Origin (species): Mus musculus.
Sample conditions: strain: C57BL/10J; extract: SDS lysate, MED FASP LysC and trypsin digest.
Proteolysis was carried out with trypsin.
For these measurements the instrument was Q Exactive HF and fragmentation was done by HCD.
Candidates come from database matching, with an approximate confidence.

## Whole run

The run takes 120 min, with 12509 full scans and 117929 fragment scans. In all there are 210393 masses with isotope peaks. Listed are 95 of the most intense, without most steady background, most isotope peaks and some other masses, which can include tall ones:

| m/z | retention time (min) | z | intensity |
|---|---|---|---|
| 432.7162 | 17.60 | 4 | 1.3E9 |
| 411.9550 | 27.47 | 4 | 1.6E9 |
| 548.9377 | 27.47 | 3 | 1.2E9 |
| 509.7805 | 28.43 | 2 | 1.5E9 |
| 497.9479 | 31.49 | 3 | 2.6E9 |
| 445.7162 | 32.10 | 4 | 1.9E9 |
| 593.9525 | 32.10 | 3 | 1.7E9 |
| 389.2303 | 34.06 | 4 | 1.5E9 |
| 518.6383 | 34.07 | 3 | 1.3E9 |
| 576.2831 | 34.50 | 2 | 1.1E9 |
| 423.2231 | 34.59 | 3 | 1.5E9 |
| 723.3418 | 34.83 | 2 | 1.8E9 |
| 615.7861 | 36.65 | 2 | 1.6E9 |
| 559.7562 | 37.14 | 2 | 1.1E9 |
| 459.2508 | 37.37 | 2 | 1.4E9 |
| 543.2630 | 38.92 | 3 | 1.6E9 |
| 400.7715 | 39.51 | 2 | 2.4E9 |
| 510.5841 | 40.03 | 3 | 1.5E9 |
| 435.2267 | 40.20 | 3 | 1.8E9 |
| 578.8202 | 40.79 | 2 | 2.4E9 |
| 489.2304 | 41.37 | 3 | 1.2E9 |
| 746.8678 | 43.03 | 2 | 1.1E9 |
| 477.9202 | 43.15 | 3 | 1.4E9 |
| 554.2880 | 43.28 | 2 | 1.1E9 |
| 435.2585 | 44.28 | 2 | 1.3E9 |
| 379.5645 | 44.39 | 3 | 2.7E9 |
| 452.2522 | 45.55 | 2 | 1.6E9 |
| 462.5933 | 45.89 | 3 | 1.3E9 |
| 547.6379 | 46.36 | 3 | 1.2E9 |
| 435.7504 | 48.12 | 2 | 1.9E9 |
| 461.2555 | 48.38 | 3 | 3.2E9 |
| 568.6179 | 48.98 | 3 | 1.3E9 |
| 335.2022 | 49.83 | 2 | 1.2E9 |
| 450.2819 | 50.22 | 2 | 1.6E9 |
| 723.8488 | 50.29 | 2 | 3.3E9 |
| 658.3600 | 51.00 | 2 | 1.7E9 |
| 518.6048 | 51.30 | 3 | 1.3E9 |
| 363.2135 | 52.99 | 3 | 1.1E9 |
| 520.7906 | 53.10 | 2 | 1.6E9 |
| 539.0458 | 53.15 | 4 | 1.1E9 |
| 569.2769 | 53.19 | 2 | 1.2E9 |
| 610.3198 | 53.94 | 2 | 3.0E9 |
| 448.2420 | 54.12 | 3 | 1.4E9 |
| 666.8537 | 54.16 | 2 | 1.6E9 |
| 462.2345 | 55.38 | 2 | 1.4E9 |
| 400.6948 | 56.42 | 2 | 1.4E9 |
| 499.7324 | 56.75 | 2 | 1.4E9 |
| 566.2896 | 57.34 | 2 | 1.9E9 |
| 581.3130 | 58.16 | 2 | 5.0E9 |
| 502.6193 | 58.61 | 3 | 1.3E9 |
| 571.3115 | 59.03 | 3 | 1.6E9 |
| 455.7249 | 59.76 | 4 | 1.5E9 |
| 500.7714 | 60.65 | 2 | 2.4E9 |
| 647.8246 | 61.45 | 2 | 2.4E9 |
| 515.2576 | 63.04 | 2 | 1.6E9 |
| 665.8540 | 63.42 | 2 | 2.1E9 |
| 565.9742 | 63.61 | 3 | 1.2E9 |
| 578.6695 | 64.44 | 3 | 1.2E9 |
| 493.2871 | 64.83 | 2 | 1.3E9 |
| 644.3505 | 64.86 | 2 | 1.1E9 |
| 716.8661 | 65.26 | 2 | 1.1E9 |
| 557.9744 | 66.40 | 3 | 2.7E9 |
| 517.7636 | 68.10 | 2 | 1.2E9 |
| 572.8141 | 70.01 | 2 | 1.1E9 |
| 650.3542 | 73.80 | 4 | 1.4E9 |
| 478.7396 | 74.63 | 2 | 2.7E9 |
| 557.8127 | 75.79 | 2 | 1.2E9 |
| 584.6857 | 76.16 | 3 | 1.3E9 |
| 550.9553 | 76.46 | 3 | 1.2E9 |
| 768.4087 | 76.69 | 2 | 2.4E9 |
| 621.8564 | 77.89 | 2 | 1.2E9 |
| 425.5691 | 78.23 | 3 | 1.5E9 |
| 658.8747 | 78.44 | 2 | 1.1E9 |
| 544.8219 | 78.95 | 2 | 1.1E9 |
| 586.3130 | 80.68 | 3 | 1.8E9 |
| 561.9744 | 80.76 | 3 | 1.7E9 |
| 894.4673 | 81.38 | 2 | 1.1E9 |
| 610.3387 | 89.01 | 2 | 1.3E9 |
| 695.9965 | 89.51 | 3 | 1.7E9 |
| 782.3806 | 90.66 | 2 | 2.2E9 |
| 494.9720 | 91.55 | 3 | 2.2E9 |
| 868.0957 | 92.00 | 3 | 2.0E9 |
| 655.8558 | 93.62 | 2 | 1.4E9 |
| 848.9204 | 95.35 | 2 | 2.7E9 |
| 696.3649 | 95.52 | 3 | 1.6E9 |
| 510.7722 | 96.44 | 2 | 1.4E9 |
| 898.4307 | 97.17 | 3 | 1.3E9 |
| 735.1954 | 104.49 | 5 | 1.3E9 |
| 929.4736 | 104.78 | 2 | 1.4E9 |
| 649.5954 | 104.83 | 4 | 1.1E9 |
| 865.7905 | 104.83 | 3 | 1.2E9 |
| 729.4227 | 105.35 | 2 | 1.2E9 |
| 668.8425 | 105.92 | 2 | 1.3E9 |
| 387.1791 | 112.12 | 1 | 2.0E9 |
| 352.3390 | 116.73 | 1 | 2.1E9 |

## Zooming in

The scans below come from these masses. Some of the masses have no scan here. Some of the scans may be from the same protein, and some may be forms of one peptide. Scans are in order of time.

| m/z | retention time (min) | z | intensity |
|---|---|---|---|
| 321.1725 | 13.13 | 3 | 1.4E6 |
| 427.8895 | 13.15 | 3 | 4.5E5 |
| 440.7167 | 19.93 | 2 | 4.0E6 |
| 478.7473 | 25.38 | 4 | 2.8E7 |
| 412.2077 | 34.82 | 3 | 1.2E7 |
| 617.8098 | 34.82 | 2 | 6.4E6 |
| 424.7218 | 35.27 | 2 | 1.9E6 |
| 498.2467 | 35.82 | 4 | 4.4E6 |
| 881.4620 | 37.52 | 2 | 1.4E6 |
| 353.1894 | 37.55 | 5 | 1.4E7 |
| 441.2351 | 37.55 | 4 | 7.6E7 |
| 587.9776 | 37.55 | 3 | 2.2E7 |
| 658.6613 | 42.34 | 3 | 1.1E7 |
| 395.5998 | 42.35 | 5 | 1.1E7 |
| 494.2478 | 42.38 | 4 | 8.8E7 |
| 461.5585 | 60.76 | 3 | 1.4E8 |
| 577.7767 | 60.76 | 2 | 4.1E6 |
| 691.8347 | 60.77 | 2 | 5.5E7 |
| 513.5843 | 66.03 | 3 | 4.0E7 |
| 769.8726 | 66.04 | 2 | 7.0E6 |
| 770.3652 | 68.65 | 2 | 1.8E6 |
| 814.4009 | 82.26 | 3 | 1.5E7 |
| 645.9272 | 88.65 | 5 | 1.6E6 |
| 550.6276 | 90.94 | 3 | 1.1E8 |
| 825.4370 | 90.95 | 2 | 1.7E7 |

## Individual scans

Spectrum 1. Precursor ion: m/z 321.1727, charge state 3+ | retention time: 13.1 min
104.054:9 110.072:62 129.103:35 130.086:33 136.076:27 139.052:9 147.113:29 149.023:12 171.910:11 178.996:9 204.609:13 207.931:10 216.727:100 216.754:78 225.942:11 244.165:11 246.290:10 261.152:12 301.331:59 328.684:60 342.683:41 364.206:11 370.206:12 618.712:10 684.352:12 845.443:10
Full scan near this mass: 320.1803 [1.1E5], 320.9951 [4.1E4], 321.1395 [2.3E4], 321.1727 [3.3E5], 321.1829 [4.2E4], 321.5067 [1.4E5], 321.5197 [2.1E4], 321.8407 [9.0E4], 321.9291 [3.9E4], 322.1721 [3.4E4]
Leading candidate: HNRLYMK (fairly high, 95%)
Fragment ions: 147.113 = y1; 204.609 = b3++; 261.152 = b4++; 684.352 = b5; 342.683 = b5++; 129.103 = y1-H2O; 130.086 = y1-NH3; 104.054 = M immonium; 110.072 = H immonium; 136.076 = Y immonium

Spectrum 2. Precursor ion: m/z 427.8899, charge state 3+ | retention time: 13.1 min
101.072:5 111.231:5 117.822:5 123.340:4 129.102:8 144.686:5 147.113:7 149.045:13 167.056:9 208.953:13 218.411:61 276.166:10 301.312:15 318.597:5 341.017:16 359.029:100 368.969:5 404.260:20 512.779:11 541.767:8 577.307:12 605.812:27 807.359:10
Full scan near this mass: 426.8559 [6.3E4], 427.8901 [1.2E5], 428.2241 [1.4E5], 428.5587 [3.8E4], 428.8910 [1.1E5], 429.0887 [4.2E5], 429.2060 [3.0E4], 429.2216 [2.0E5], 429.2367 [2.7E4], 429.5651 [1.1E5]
Leading candidate: AGETRFTDTRK (fairly high, 95%)
Fragment ions: 147.113 = y1; 404.260 = y3; 512.779 = y8++; 605.812 = y10++; 129.102 = y1-H2O; 101.072 = a2

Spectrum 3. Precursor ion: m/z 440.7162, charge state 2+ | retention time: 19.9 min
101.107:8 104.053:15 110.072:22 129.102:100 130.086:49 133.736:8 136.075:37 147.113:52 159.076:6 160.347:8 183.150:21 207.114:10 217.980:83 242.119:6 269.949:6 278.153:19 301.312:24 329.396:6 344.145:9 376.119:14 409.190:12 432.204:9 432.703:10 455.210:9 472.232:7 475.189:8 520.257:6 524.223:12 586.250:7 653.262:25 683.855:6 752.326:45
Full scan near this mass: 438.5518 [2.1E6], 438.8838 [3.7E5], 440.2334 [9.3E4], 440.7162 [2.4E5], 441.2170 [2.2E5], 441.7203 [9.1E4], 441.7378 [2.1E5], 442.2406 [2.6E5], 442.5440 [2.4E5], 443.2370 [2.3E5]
Leading candidate: KVEDMMK (fairly high, 95%)
Fragment ions: 147.113 = y1; 278.153 = y2; 409.190 = y3; 524.223 = y4; 653.262 = y5; 752.326 = y6; 472.232 = b4; 129.102 = y1-H2O; 130.086 = y1-NH3; 455.210 = b4-NH3; 586.250 = b5-NH3; 101.107 = a1; 432.204 = prec-NH3++; 344.145 = VED internal; 376.119 = EDM internal; 104.053 = M immonium; 432.703 = prec-NH3++ 13C

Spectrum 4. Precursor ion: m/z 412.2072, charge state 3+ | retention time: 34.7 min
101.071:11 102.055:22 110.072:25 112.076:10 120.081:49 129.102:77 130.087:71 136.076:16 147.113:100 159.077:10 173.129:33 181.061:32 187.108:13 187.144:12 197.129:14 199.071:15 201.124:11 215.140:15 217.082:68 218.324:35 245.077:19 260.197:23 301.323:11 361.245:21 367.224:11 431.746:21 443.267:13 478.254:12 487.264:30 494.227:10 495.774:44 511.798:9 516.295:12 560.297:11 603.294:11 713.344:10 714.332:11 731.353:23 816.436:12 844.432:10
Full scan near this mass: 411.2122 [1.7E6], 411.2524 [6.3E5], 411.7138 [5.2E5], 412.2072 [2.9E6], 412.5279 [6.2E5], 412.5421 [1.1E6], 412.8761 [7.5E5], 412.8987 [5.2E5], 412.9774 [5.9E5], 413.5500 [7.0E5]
Leading candidate: DEQERCITIK (high, 99%)
Fragment ions: 147.113 = y1; 260.197 = y2; 361.245 = y3; 367.224 = y6++; 431.746 = y7++; 495.774 = y8++; 560.297 = y9++; 245.077 = b2; 129.102 = y1-H2O; 130.087 = y1-NH3; 487.264 = y8-NH3++; 217.082 = a2; 187.144 = IT-CO internal; 197.129 = IT-H2O internal; 215.140 = IT internal; 101.071 = Q immonium; 102.055 = E immonium

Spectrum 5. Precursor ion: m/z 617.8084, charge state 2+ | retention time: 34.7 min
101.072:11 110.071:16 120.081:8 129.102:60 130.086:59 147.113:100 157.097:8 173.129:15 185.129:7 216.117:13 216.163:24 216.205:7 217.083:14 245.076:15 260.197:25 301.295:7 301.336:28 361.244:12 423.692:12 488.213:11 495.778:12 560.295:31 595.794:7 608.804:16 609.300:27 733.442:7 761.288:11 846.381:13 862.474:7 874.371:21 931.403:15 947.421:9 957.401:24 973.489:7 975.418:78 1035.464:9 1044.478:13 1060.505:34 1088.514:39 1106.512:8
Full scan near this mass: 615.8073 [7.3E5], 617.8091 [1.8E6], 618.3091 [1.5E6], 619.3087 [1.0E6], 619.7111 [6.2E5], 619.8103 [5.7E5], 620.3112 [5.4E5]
The same neutral mass as scan 4, at another charge and at about the same time. Recurring here: scan 4's b2, y1, y2, y3, y8++ and y9++.
Leading candidate: DEQERCITIK (high, 99%)
Fragment ions: 147.113 = y1; 260.197 = y2; 361.244 = y3; 733.442 = y6; 862.474 = y7; 495.778 = y8++; 560.295 = y9++; 245.076 = b2; 761.288 = b6; 874.371 = b7; 975.418 = b8; 488.213 = b8++; 1088.514 = b9; 129.102 = y1-H2O; 130.086 = y1-NH3; 957.401 = b8-H2O; 217.083 = a2; 846.381 = a7; 947.421 = a8; 1060.505 = a9; 608.804 = prec-H2O++; 609.300 = prec-NH3++; 101.072 = Q immonium

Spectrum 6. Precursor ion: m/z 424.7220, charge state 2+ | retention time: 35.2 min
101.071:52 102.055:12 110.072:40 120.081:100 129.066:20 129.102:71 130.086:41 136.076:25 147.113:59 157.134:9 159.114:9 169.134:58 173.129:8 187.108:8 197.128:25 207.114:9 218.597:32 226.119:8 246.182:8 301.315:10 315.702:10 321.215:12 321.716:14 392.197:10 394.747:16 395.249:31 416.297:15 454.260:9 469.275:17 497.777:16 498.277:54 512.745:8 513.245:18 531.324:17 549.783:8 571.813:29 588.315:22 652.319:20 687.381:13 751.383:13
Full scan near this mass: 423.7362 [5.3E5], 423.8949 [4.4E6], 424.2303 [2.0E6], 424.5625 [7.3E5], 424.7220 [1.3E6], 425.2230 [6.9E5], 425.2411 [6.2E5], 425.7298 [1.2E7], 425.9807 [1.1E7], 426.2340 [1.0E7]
Leading candidate: PVLM[Oxidation]MNK (fairly high, 95%)
Fragment ions: 147.113 = y1; 392.197 = y3; 652.319 = y5; 751.383 = y6; 197.128 = b2; 129.102 = y1-H2O; 130.086 = y1-NH3; 588.315 = y5-CH4SO; 687.381 = y6-CH4SO; 169.134 = a2

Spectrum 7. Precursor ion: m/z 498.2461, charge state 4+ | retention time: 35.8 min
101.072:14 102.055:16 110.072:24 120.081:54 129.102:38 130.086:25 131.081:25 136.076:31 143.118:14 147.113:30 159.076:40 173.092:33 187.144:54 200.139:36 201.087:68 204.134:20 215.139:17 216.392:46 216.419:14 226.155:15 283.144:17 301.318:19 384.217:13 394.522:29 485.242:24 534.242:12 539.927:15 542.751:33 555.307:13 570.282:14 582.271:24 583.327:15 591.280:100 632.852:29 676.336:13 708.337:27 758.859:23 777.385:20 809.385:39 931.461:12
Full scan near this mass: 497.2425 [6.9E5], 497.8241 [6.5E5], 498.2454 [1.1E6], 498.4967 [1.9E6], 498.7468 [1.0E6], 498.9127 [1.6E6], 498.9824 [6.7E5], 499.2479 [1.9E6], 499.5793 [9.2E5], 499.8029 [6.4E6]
Leading candidate: TGTITTFEHAHNM[Oxidation]RVMK (low, 50%); alternatively TGTITTFEHAHNMRVM[Oxidation]K (low, 40%)
The doubt is over which residue is modified.
Fragment ions (best match): 147.113 = y1; 931.461 = y7; 570.282 = y9++; 708.337 = y11++; 758.859 = y12++; 809.385 = y13++; 539.927 = y13+++; 159.076 = b2; 129.102 = y1-H2O; 130.086 = y1-NH3; 676.336 = y11-CH4SO++; 777.385 = y13-CH4SO++; 131.081 = a2; 102.055 = E immonium; 110.072 = H immonium; 120.081 = F immonium

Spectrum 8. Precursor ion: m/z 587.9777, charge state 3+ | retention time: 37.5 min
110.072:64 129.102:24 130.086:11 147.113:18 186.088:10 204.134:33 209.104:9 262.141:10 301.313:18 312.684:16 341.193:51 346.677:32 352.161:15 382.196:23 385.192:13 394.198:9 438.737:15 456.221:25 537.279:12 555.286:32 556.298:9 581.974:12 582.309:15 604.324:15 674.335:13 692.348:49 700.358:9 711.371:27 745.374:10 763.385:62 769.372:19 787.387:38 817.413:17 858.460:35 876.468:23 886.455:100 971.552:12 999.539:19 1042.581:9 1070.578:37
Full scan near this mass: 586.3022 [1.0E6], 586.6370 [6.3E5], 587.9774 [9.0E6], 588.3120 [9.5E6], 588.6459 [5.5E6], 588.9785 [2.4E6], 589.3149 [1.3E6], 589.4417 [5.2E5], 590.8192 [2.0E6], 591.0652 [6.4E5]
Leading candidate: ANIRNMSVIAHVDHGK (high, 99%)
Fragment ions: 147.113 = y1; 204.134 = y2; 341.193 = y3; 456.221 = y4; 555.286 = y5; 692.348 = y6; 346.677 = y6++; 763.385 = y7; 382.196 = y7++; 876.468 = y8; 438.737 = y8++; 186.088 = b2; 700.358 = b6; 787.387 = b7; 394.198 = b7++; 886.455 = b8; 999.539 = b9; 1070.578 = b10; 604.324 = b11++; 711.371 = b13++; 129.102 = y1-H2O; 130.086 = y1-NH3; 537.279 = y5-H2O; 674.335 = y6-H2O; 745.374 = y7-H2O; 858.460 = y8-H2O; 769.372 = b7-H2O; 385.192 = b7-H2O++; 971.552 = a9; 1042.581 = a10; 581.974 = prec-H2O+++; 209.104 = AH internal; 352.161 = HVD internal; 110.072 = H immonium; 582.309 = prec-H2O+++ 13C

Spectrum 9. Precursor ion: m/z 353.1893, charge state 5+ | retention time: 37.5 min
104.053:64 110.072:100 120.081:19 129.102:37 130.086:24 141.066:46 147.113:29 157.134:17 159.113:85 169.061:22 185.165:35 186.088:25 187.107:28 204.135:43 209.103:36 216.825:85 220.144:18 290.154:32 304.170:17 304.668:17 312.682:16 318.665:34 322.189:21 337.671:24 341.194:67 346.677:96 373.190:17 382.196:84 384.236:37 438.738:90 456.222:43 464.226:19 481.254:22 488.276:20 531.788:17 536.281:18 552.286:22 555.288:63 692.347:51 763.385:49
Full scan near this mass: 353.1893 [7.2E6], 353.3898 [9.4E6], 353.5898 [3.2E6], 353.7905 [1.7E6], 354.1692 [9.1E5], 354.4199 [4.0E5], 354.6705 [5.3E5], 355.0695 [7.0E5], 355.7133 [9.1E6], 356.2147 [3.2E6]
Same neutral mass as scan 8, at another charge and at about the same time. Recurring here: that scan's y3, y4, y5, y6, y6++, y7, y7++ and y8++.
Leading candidate: ANIRNMSVIAHVDHGK (high, 99%)
Fragment ions: 147.113 = y1; 204.135 = y2; 341.194 = y3; 456.222 = y4; 555.288 = y5; 692.347 = y6; 346.677 = y6++; 763.385 = y7; 382.196 = y7++; 438.738 = y8++; 488.276 = y9++; 531.788 = y10++; 186.088 = b2; 129.102 = y1-H2O; 130.086 = y1-NH3; 187.107 = y2-NH3; 337.671 = y6-H2O++; 373.190 = y7-H2O++; 169.061 = b2-NH3; 552.286 = b5-NH3; 209.103 = AH internal; 322.189 = IAH internal; 384.236 = NIR internal; 104.053 = M immonium; 110.072 = H immonium

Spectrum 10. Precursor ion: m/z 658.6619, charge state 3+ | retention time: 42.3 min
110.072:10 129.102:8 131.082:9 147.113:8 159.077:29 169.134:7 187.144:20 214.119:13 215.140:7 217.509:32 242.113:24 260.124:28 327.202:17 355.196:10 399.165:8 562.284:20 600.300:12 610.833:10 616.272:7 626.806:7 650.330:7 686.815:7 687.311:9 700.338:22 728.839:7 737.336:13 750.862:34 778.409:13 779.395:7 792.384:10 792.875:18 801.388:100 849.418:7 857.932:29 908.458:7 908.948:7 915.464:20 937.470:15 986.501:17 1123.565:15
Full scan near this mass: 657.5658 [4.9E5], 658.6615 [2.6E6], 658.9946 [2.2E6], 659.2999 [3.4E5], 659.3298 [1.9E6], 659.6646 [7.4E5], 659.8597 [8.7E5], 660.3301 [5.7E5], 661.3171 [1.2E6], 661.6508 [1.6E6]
Leading candidate: TGTITTFEHAHNMRVMK (high, 99%)
Fragment ions: 147.113 = y1; 778.409 = y6; 915.464 = y7; 986.501 = y8; 1123.565 = y9; 562.284 = y9++; 626.806 = y10++; 700.338 = y11++; 750.862 = y12++; 801.388 = y13++; 857.932 = y14++; 908.458 = y15++; 159.077 = b2; 260.124 = b3; 129.102 = y1-H2O; 792.384 = y13-H2O++; 792.875 = y13-NH3++; 849.418 = y14-NH3++; 242.113 = b3-H2O; 355.196 = b4-H2O; 131.082 = a2; 187.144 = TI-CO internal; 215.140 = TI internal; 110.072 = H immonium

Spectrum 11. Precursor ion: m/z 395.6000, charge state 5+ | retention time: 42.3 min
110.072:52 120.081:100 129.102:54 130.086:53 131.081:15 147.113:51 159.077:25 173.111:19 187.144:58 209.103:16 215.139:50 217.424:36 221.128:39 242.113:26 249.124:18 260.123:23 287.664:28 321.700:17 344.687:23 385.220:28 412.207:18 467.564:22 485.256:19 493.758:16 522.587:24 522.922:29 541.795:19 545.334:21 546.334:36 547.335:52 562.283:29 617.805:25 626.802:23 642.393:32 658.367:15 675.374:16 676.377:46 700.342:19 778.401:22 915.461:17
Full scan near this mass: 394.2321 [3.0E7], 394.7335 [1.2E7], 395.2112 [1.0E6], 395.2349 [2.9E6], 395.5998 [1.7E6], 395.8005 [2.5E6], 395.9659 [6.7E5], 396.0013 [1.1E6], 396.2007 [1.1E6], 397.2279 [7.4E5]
Same neutral mass as scan 10, in a different charge state and at about the same time. Shared peaks include that scan's b2, b3, y1, y6, y7, y9++, y10++ and y11++.
Leading candidate: TGTITTFEHAHNMRVMK (high, 99%)
Fragment ions: 147.113 = y1; 778.401 = y6; 915.461 = y7; 493.758 = y8++; 562.283 = y9++; 626.802 = y10++; 700.342 = y11++; 159.077 = b2; 260.123 = b3; 129.102 = y1-H2O; 130.086 = y1-NH3; 617.805 = y10-H2O++; 242.113 = b3-H2O; 131.081 = a2; 187.144 = TI-CO internal; 209.103 = HA internal; 215.139 = TI internal; 221.128 = TF-CO internal; 249.124 = TF internal; 110.072 = H immonium; 120.081 = F immonium

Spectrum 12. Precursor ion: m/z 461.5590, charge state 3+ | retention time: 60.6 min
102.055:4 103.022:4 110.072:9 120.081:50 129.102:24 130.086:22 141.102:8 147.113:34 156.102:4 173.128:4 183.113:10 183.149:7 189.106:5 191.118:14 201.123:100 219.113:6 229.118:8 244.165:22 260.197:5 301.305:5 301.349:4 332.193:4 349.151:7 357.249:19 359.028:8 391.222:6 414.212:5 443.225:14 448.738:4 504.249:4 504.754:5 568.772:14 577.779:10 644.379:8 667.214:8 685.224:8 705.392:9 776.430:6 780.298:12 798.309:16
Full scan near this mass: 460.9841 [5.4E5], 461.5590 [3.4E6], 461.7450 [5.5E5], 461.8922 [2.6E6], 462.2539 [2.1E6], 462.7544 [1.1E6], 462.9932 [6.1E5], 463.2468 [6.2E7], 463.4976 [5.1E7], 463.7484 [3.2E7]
Leading candidate: DLEEDHACIPIK (high, 99%)
Fragment ions: 147.113 = y1; 260.197 = y2; 357.249 = y3; 644.379 = y6; 391.222 = y7++; 448.738 = y8++; 577.779 = y10++; 229.118 = b2; 129.102 = y1-H2O; 130.086 = y1-NH3; 504.249 = y9-H2O++; 568.772 = y10-H2O++; 201.123 = a2; 102.055 = E immonium; 110.072 = H immonium; 504.754 = y9-H2O++ 13C

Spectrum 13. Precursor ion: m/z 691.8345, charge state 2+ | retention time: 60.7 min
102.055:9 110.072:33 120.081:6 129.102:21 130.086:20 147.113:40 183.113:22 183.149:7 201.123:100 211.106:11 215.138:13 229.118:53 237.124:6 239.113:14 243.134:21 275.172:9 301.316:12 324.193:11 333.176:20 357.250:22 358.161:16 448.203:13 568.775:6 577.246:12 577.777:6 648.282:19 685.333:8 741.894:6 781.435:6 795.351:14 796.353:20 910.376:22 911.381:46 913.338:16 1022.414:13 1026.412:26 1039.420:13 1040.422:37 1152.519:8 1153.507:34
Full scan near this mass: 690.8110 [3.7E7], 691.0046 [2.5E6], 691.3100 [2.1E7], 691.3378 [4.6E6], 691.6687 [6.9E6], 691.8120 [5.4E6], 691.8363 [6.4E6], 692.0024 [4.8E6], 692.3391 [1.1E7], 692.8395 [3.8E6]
The same neutral mass as scan 12, at another charge and at about the same time. The peaks in common include that scan's b2, y1, y3 and y10++.
Leading candidate: DLEEDHACIPIK (high, 99%)
Fragment ions: 147.113 = y1; 357.250 = y3; 781.435 = y7; 577.777 = y10++; 229.118 = b2; 358.161 = b3; 913.338 = b8; 1026.412 = b9; 129.102 = y1-H2O; 130.086 = y1-NH3; 568.775 = y10-H2O++; 211.106 = b2-H2O; 201.123 = a2; 215.138 = LE-CO internal; 243.134 = LE internal; 102.055 = E immonium; 110.072 = H immonium
Looks chimeric with: EVLEDFAEDGEK, 2+, precursor 690.81. Ions: 333.176 = y3; 448.203 = y4; 577.246 = y5; 648.282 = y6; 795.351 = y7; 910.376 = y8; 1039.420 = y9

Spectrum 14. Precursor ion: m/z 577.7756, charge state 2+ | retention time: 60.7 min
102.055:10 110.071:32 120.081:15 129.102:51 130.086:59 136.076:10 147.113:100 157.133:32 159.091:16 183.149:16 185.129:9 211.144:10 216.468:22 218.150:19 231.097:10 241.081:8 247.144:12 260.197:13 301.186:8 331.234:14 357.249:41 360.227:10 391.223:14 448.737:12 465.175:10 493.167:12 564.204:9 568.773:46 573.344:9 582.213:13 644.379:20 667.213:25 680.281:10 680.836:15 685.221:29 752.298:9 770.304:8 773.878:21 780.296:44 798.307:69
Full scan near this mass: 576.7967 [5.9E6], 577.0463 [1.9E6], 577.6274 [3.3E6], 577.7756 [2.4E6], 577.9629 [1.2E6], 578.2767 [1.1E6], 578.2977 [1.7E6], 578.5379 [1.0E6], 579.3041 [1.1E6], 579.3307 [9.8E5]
Against scan 13, the neutral mass is about 228.12 Da lighter. The two peak together, so the shorter may have broken off the longer in the ion source. The peaks in common include scan 13's y1 and y3. Shifted by that mass: that scan's b8 to 685.221 (b6 here), b9 to 798.307 (b7 here).
Leading candidate: EEDHACIPIK (fairly high, 90%)
Fragment ions: 147.113 = y1; 260.197 = y2; 357.249 = y3; 573.344 = y5; 644.379 = y6; 391.223 = y7++; 448.737 = y8++; 582.213 = b5; 685.221 = b6; 798.307 = b7; 129.102 = y1-H2O; 130.086 = y1-NH3; 241.081 = b2-H2O; 493.167 = b4-H2O; 564.204 = b5-H2O; 667.213 = b6-H2O; 780.296 = b7-H2O; 102.055 = a1; 231.097 = a2; 568.773 = prec-H2O++; 183.149 = IP-CO internal; 211.144 = IP internal; 110.071 = H immonium

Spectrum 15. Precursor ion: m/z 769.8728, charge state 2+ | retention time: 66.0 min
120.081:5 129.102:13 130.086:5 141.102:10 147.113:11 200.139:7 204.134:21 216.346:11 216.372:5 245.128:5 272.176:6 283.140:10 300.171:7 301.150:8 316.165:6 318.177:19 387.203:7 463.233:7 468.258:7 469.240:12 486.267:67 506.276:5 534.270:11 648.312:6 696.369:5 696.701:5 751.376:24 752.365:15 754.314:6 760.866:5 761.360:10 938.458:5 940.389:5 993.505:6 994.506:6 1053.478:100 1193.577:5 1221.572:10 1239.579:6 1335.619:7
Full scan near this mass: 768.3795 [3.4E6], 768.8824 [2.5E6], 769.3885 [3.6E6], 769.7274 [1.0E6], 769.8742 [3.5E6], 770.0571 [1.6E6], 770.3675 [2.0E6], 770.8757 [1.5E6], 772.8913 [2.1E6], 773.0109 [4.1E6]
Leading candidate: LWGDRYFDPANGK (high, 99%)
Fragment ions: 147.113 = y1; 204.134 = y2; 318.177 = y3; 486.267 = y5; 301.150 = y6++; 534.270 = y9++; 1239.579 = y11; 300.171 = b2; 938.458 = b7; 1053.478 = b8; 1221.572 = b10; 1335.619 = b11; 129.102 = y1-H2O; 130.086 = y1-NH3; 469.240 = y5-NH3; 272.176 = a2; 1193.577 = a10; 760.866 = prec-H2O++; 761.360 = prec-NH3++; 283.140 = PAN internal; 120.081 = F immonium

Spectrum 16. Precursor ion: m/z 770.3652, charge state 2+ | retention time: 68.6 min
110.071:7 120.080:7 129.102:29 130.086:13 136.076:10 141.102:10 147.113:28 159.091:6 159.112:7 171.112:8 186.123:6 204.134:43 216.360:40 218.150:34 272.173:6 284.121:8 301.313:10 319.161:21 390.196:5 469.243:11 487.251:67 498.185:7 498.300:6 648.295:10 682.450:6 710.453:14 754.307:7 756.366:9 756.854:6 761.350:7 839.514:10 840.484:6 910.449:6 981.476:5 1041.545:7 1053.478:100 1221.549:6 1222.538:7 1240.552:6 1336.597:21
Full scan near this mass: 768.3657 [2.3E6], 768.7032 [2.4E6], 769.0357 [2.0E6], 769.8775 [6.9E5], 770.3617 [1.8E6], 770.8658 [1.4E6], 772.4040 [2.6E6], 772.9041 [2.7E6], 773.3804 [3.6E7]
Relative to scan 15, the neutral mass is about 0.98 Da heavier. The peaks in common include that scan's b8, y1 and y2. Moved by the same mass: that scan's b11 to 1336.597, y3 to 319.161, y5 to 487.251, y11 to 1240.552.
Leading candidate: LWGDRYFDPAN[Deamidated]GK (high, 99%)
Fragment ions: 147.113 = y1; 204.134 = y2; 319.161 = y3; 390.196 = y4; 487.251 = y5; 1240.552 = y11; 1053.478 = b8; 1336.597 = b11; 129.102 = y1-H2O; 130.086 = y1-NH3; 186.123 = y2-H2O; 1222.538 = y11-H2O; 272.173 = a2; 284.121 = DPA internal; 120.080 = F immonium; 136.076 = Y immonium; 159.091 = W immonium

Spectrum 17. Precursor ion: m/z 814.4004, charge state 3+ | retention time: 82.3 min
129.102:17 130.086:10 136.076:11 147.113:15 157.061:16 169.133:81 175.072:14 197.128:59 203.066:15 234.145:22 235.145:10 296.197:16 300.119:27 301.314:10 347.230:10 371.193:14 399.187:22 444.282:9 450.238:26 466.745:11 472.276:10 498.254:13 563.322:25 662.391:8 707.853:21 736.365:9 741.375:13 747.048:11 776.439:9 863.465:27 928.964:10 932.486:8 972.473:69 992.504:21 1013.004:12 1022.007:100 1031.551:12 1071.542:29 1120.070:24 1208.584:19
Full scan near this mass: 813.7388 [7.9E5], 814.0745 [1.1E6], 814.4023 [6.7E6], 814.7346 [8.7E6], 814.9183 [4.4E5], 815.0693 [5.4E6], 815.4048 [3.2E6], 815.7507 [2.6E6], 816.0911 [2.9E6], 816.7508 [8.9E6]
Leading candidate: SDPVVSYRETVSEESNVLCLSK (high, 99%)
Fragment ions: 147.113 = y1; 234.145 = y2; 347.230 = y3; 450.238 = y4; 563.322 = y5; 662.391 = y6; 776.439 = y7; 863.465 = y8; 992.504 = y9; 1208.584 = y11; 928.964 = y16++; 972.473 = y17++; 1022.007 = y18++; 1071.542 = y19++; 1120.070 = y20++; 747.048 = y20+++; 203.066 = b2; 300.119 = b3; 399.187 = b4; 498.254 = b5; 129.102 = y1-H2O; 130.086 = y1-NH3; 1013.004 = y18-H2O++; 175.072 = a2; 371.193 = a4; 169.133 = PV-CO internal; 197.128 = PV internal; 296.197 = PVV internal; 136.076 = Y immonium

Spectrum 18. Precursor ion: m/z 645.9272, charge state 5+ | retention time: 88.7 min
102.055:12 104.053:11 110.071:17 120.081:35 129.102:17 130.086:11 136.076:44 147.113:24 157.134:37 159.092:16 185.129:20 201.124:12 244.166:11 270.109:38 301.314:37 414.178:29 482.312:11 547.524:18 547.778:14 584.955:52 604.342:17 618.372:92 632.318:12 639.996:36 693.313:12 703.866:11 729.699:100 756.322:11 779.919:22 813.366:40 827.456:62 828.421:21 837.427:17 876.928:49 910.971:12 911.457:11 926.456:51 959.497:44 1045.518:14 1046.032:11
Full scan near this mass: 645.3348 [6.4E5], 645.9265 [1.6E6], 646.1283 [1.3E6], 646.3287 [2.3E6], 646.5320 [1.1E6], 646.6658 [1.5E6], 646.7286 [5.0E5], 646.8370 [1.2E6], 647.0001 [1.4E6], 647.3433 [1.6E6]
Leading candidate: VFDHWQILPGDPFDNSSRPSQVVAETRK (fairly high, 90%)
Fragment ions: 147.113 = y1; 604.342 = y5; 779.919 = y14++; 837.427 = y15++; 910.971 = y16++; 959.497 = y17++; 639.996 = y17+++; 1045.518 = y19++; 729.699 = y20+++; 813.366 = b6; 926.456 = b7; 129.102 = y1-H2O; 130.086 = y1-NH3; 828.421 = y15-H2O++; 270.109 = PGD internal; 102.055 = E immonium; 110.071 = H immonium; 120.081 = F immonium; 159.092 = W immonium

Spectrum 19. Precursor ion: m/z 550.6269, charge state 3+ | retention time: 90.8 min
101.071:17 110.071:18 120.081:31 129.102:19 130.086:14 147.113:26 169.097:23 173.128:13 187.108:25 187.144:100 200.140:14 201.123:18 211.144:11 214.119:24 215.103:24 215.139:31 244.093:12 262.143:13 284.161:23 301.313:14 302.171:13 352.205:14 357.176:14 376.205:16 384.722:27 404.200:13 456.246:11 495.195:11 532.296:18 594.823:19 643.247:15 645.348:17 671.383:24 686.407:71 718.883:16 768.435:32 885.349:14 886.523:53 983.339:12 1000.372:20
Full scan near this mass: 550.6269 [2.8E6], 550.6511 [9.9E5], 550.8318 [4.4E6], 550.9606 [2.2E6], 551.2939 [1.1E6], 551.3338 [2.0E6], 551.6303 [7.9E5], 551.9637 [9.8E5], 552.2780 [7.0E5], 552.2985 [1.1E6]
Leading candidate: VNFTVDQIRAIMDK (fairly high, 90%)
Fragment ions: 147.113 = y1; 262.143 = y2; 594.823 = y10++; 645.348 = y11++; 718.883 = y12++; 214.119 = b2; 129.102 = y1-H2O; 130.086 = y1-NH3; 101.071 = Q immonium; 120.081 = F immonium
Looks chimeric with: DIQVIVNVPPTVQAR, 3+, precursor 550.32. Ions: 357.176 = b3; 456.246 = b4; 671.383 = y6; 768.435 = y7

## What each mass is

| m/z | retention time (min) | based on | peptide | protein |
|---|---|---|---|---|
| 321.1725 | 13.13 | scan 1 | HNRLYMK | Eef2 |
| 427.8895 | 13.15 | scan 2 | AGETRFTDTRK | Eef2 |
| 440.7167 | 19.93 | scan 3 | KVEDMMK | Eef2 |
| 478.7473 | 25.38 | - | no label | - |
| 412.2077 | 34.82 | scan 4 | DEQERCITIK | Eef2 |
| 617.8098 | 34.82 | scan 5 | DEQERCITIK | Eef2 |
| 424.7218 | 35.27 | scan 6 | PVLM[Oxidation]MNK | Eef2 |
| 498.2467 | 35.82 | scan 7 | TGTITTFEHAHNM[Oxidation]RVMK (site uncertain) | Eef2 |
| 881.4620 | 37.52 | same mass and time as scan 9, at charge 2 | ANIRNMSVIAHVDHGK | Eef2 |
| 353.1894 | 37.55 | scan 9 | ANIRNMSVIAHVDHGK | Eef2 |
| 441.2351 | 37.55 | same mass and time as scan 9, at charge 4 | ANIRNMSVIAHVDHGK | Eef2 |
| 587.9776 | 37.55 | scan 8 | ANIRNMSVIAHVDHGK | Eef2 |
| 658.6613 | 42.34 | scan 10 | TGTITTFEHAHNMRVMK | Eef2 |
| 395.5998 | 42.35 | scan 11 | TGTITTFEHAHNMRVMK | Eef2 |
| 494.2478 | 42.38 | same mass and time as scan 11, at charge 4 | TGTITTFEHAHNMRVMK | Eef2 |
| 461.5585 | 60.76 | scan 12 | DLEEDHACIPIK | Eef2 |
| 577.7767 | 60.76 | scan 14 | EEDHACIPIK | Eef2 |
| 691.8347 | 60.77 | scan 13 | DLEEDHACIPIK | Eef2 |
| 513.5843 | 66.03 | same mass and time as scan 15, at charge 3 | LWGDRYFDPANGK | Eef2 |
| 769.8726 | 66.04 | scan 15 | LWGDRYFDPANGK | Eef2 |
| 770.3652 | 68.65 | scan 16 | LWGDRYFDPAN[Deamidated]GK | Eef2 |
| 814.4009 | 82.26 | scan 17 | SDPVVSYRETVSEESNVLCLSK | Eef2 |
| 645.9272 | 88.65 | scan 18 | VFDHWQILPGDPFDNSSRPSQVVAETRK | Eef2 |
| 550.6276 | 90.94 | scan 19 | VNFTVDQIRAIMDK | Eef2 |
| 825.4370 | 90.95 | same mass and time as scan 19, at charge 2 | VNFTVDQIRAIMDK | Eef2 |

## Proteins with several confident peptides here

- Scans 1, 2, 3, 4, 5, 6, 7, 8, 9, 10, 11, 12, 13, 14, 15, 16, 17, 18 and 19: 13 peptides of Elongation factor 2 (Eef2, P58252). These scans cover residues 2-15, 17-32, 51-71, 153-159, 252-258, 260-272, 482-498, 560-571, 573-594, 599-605 and 813-840 of its 858 residues.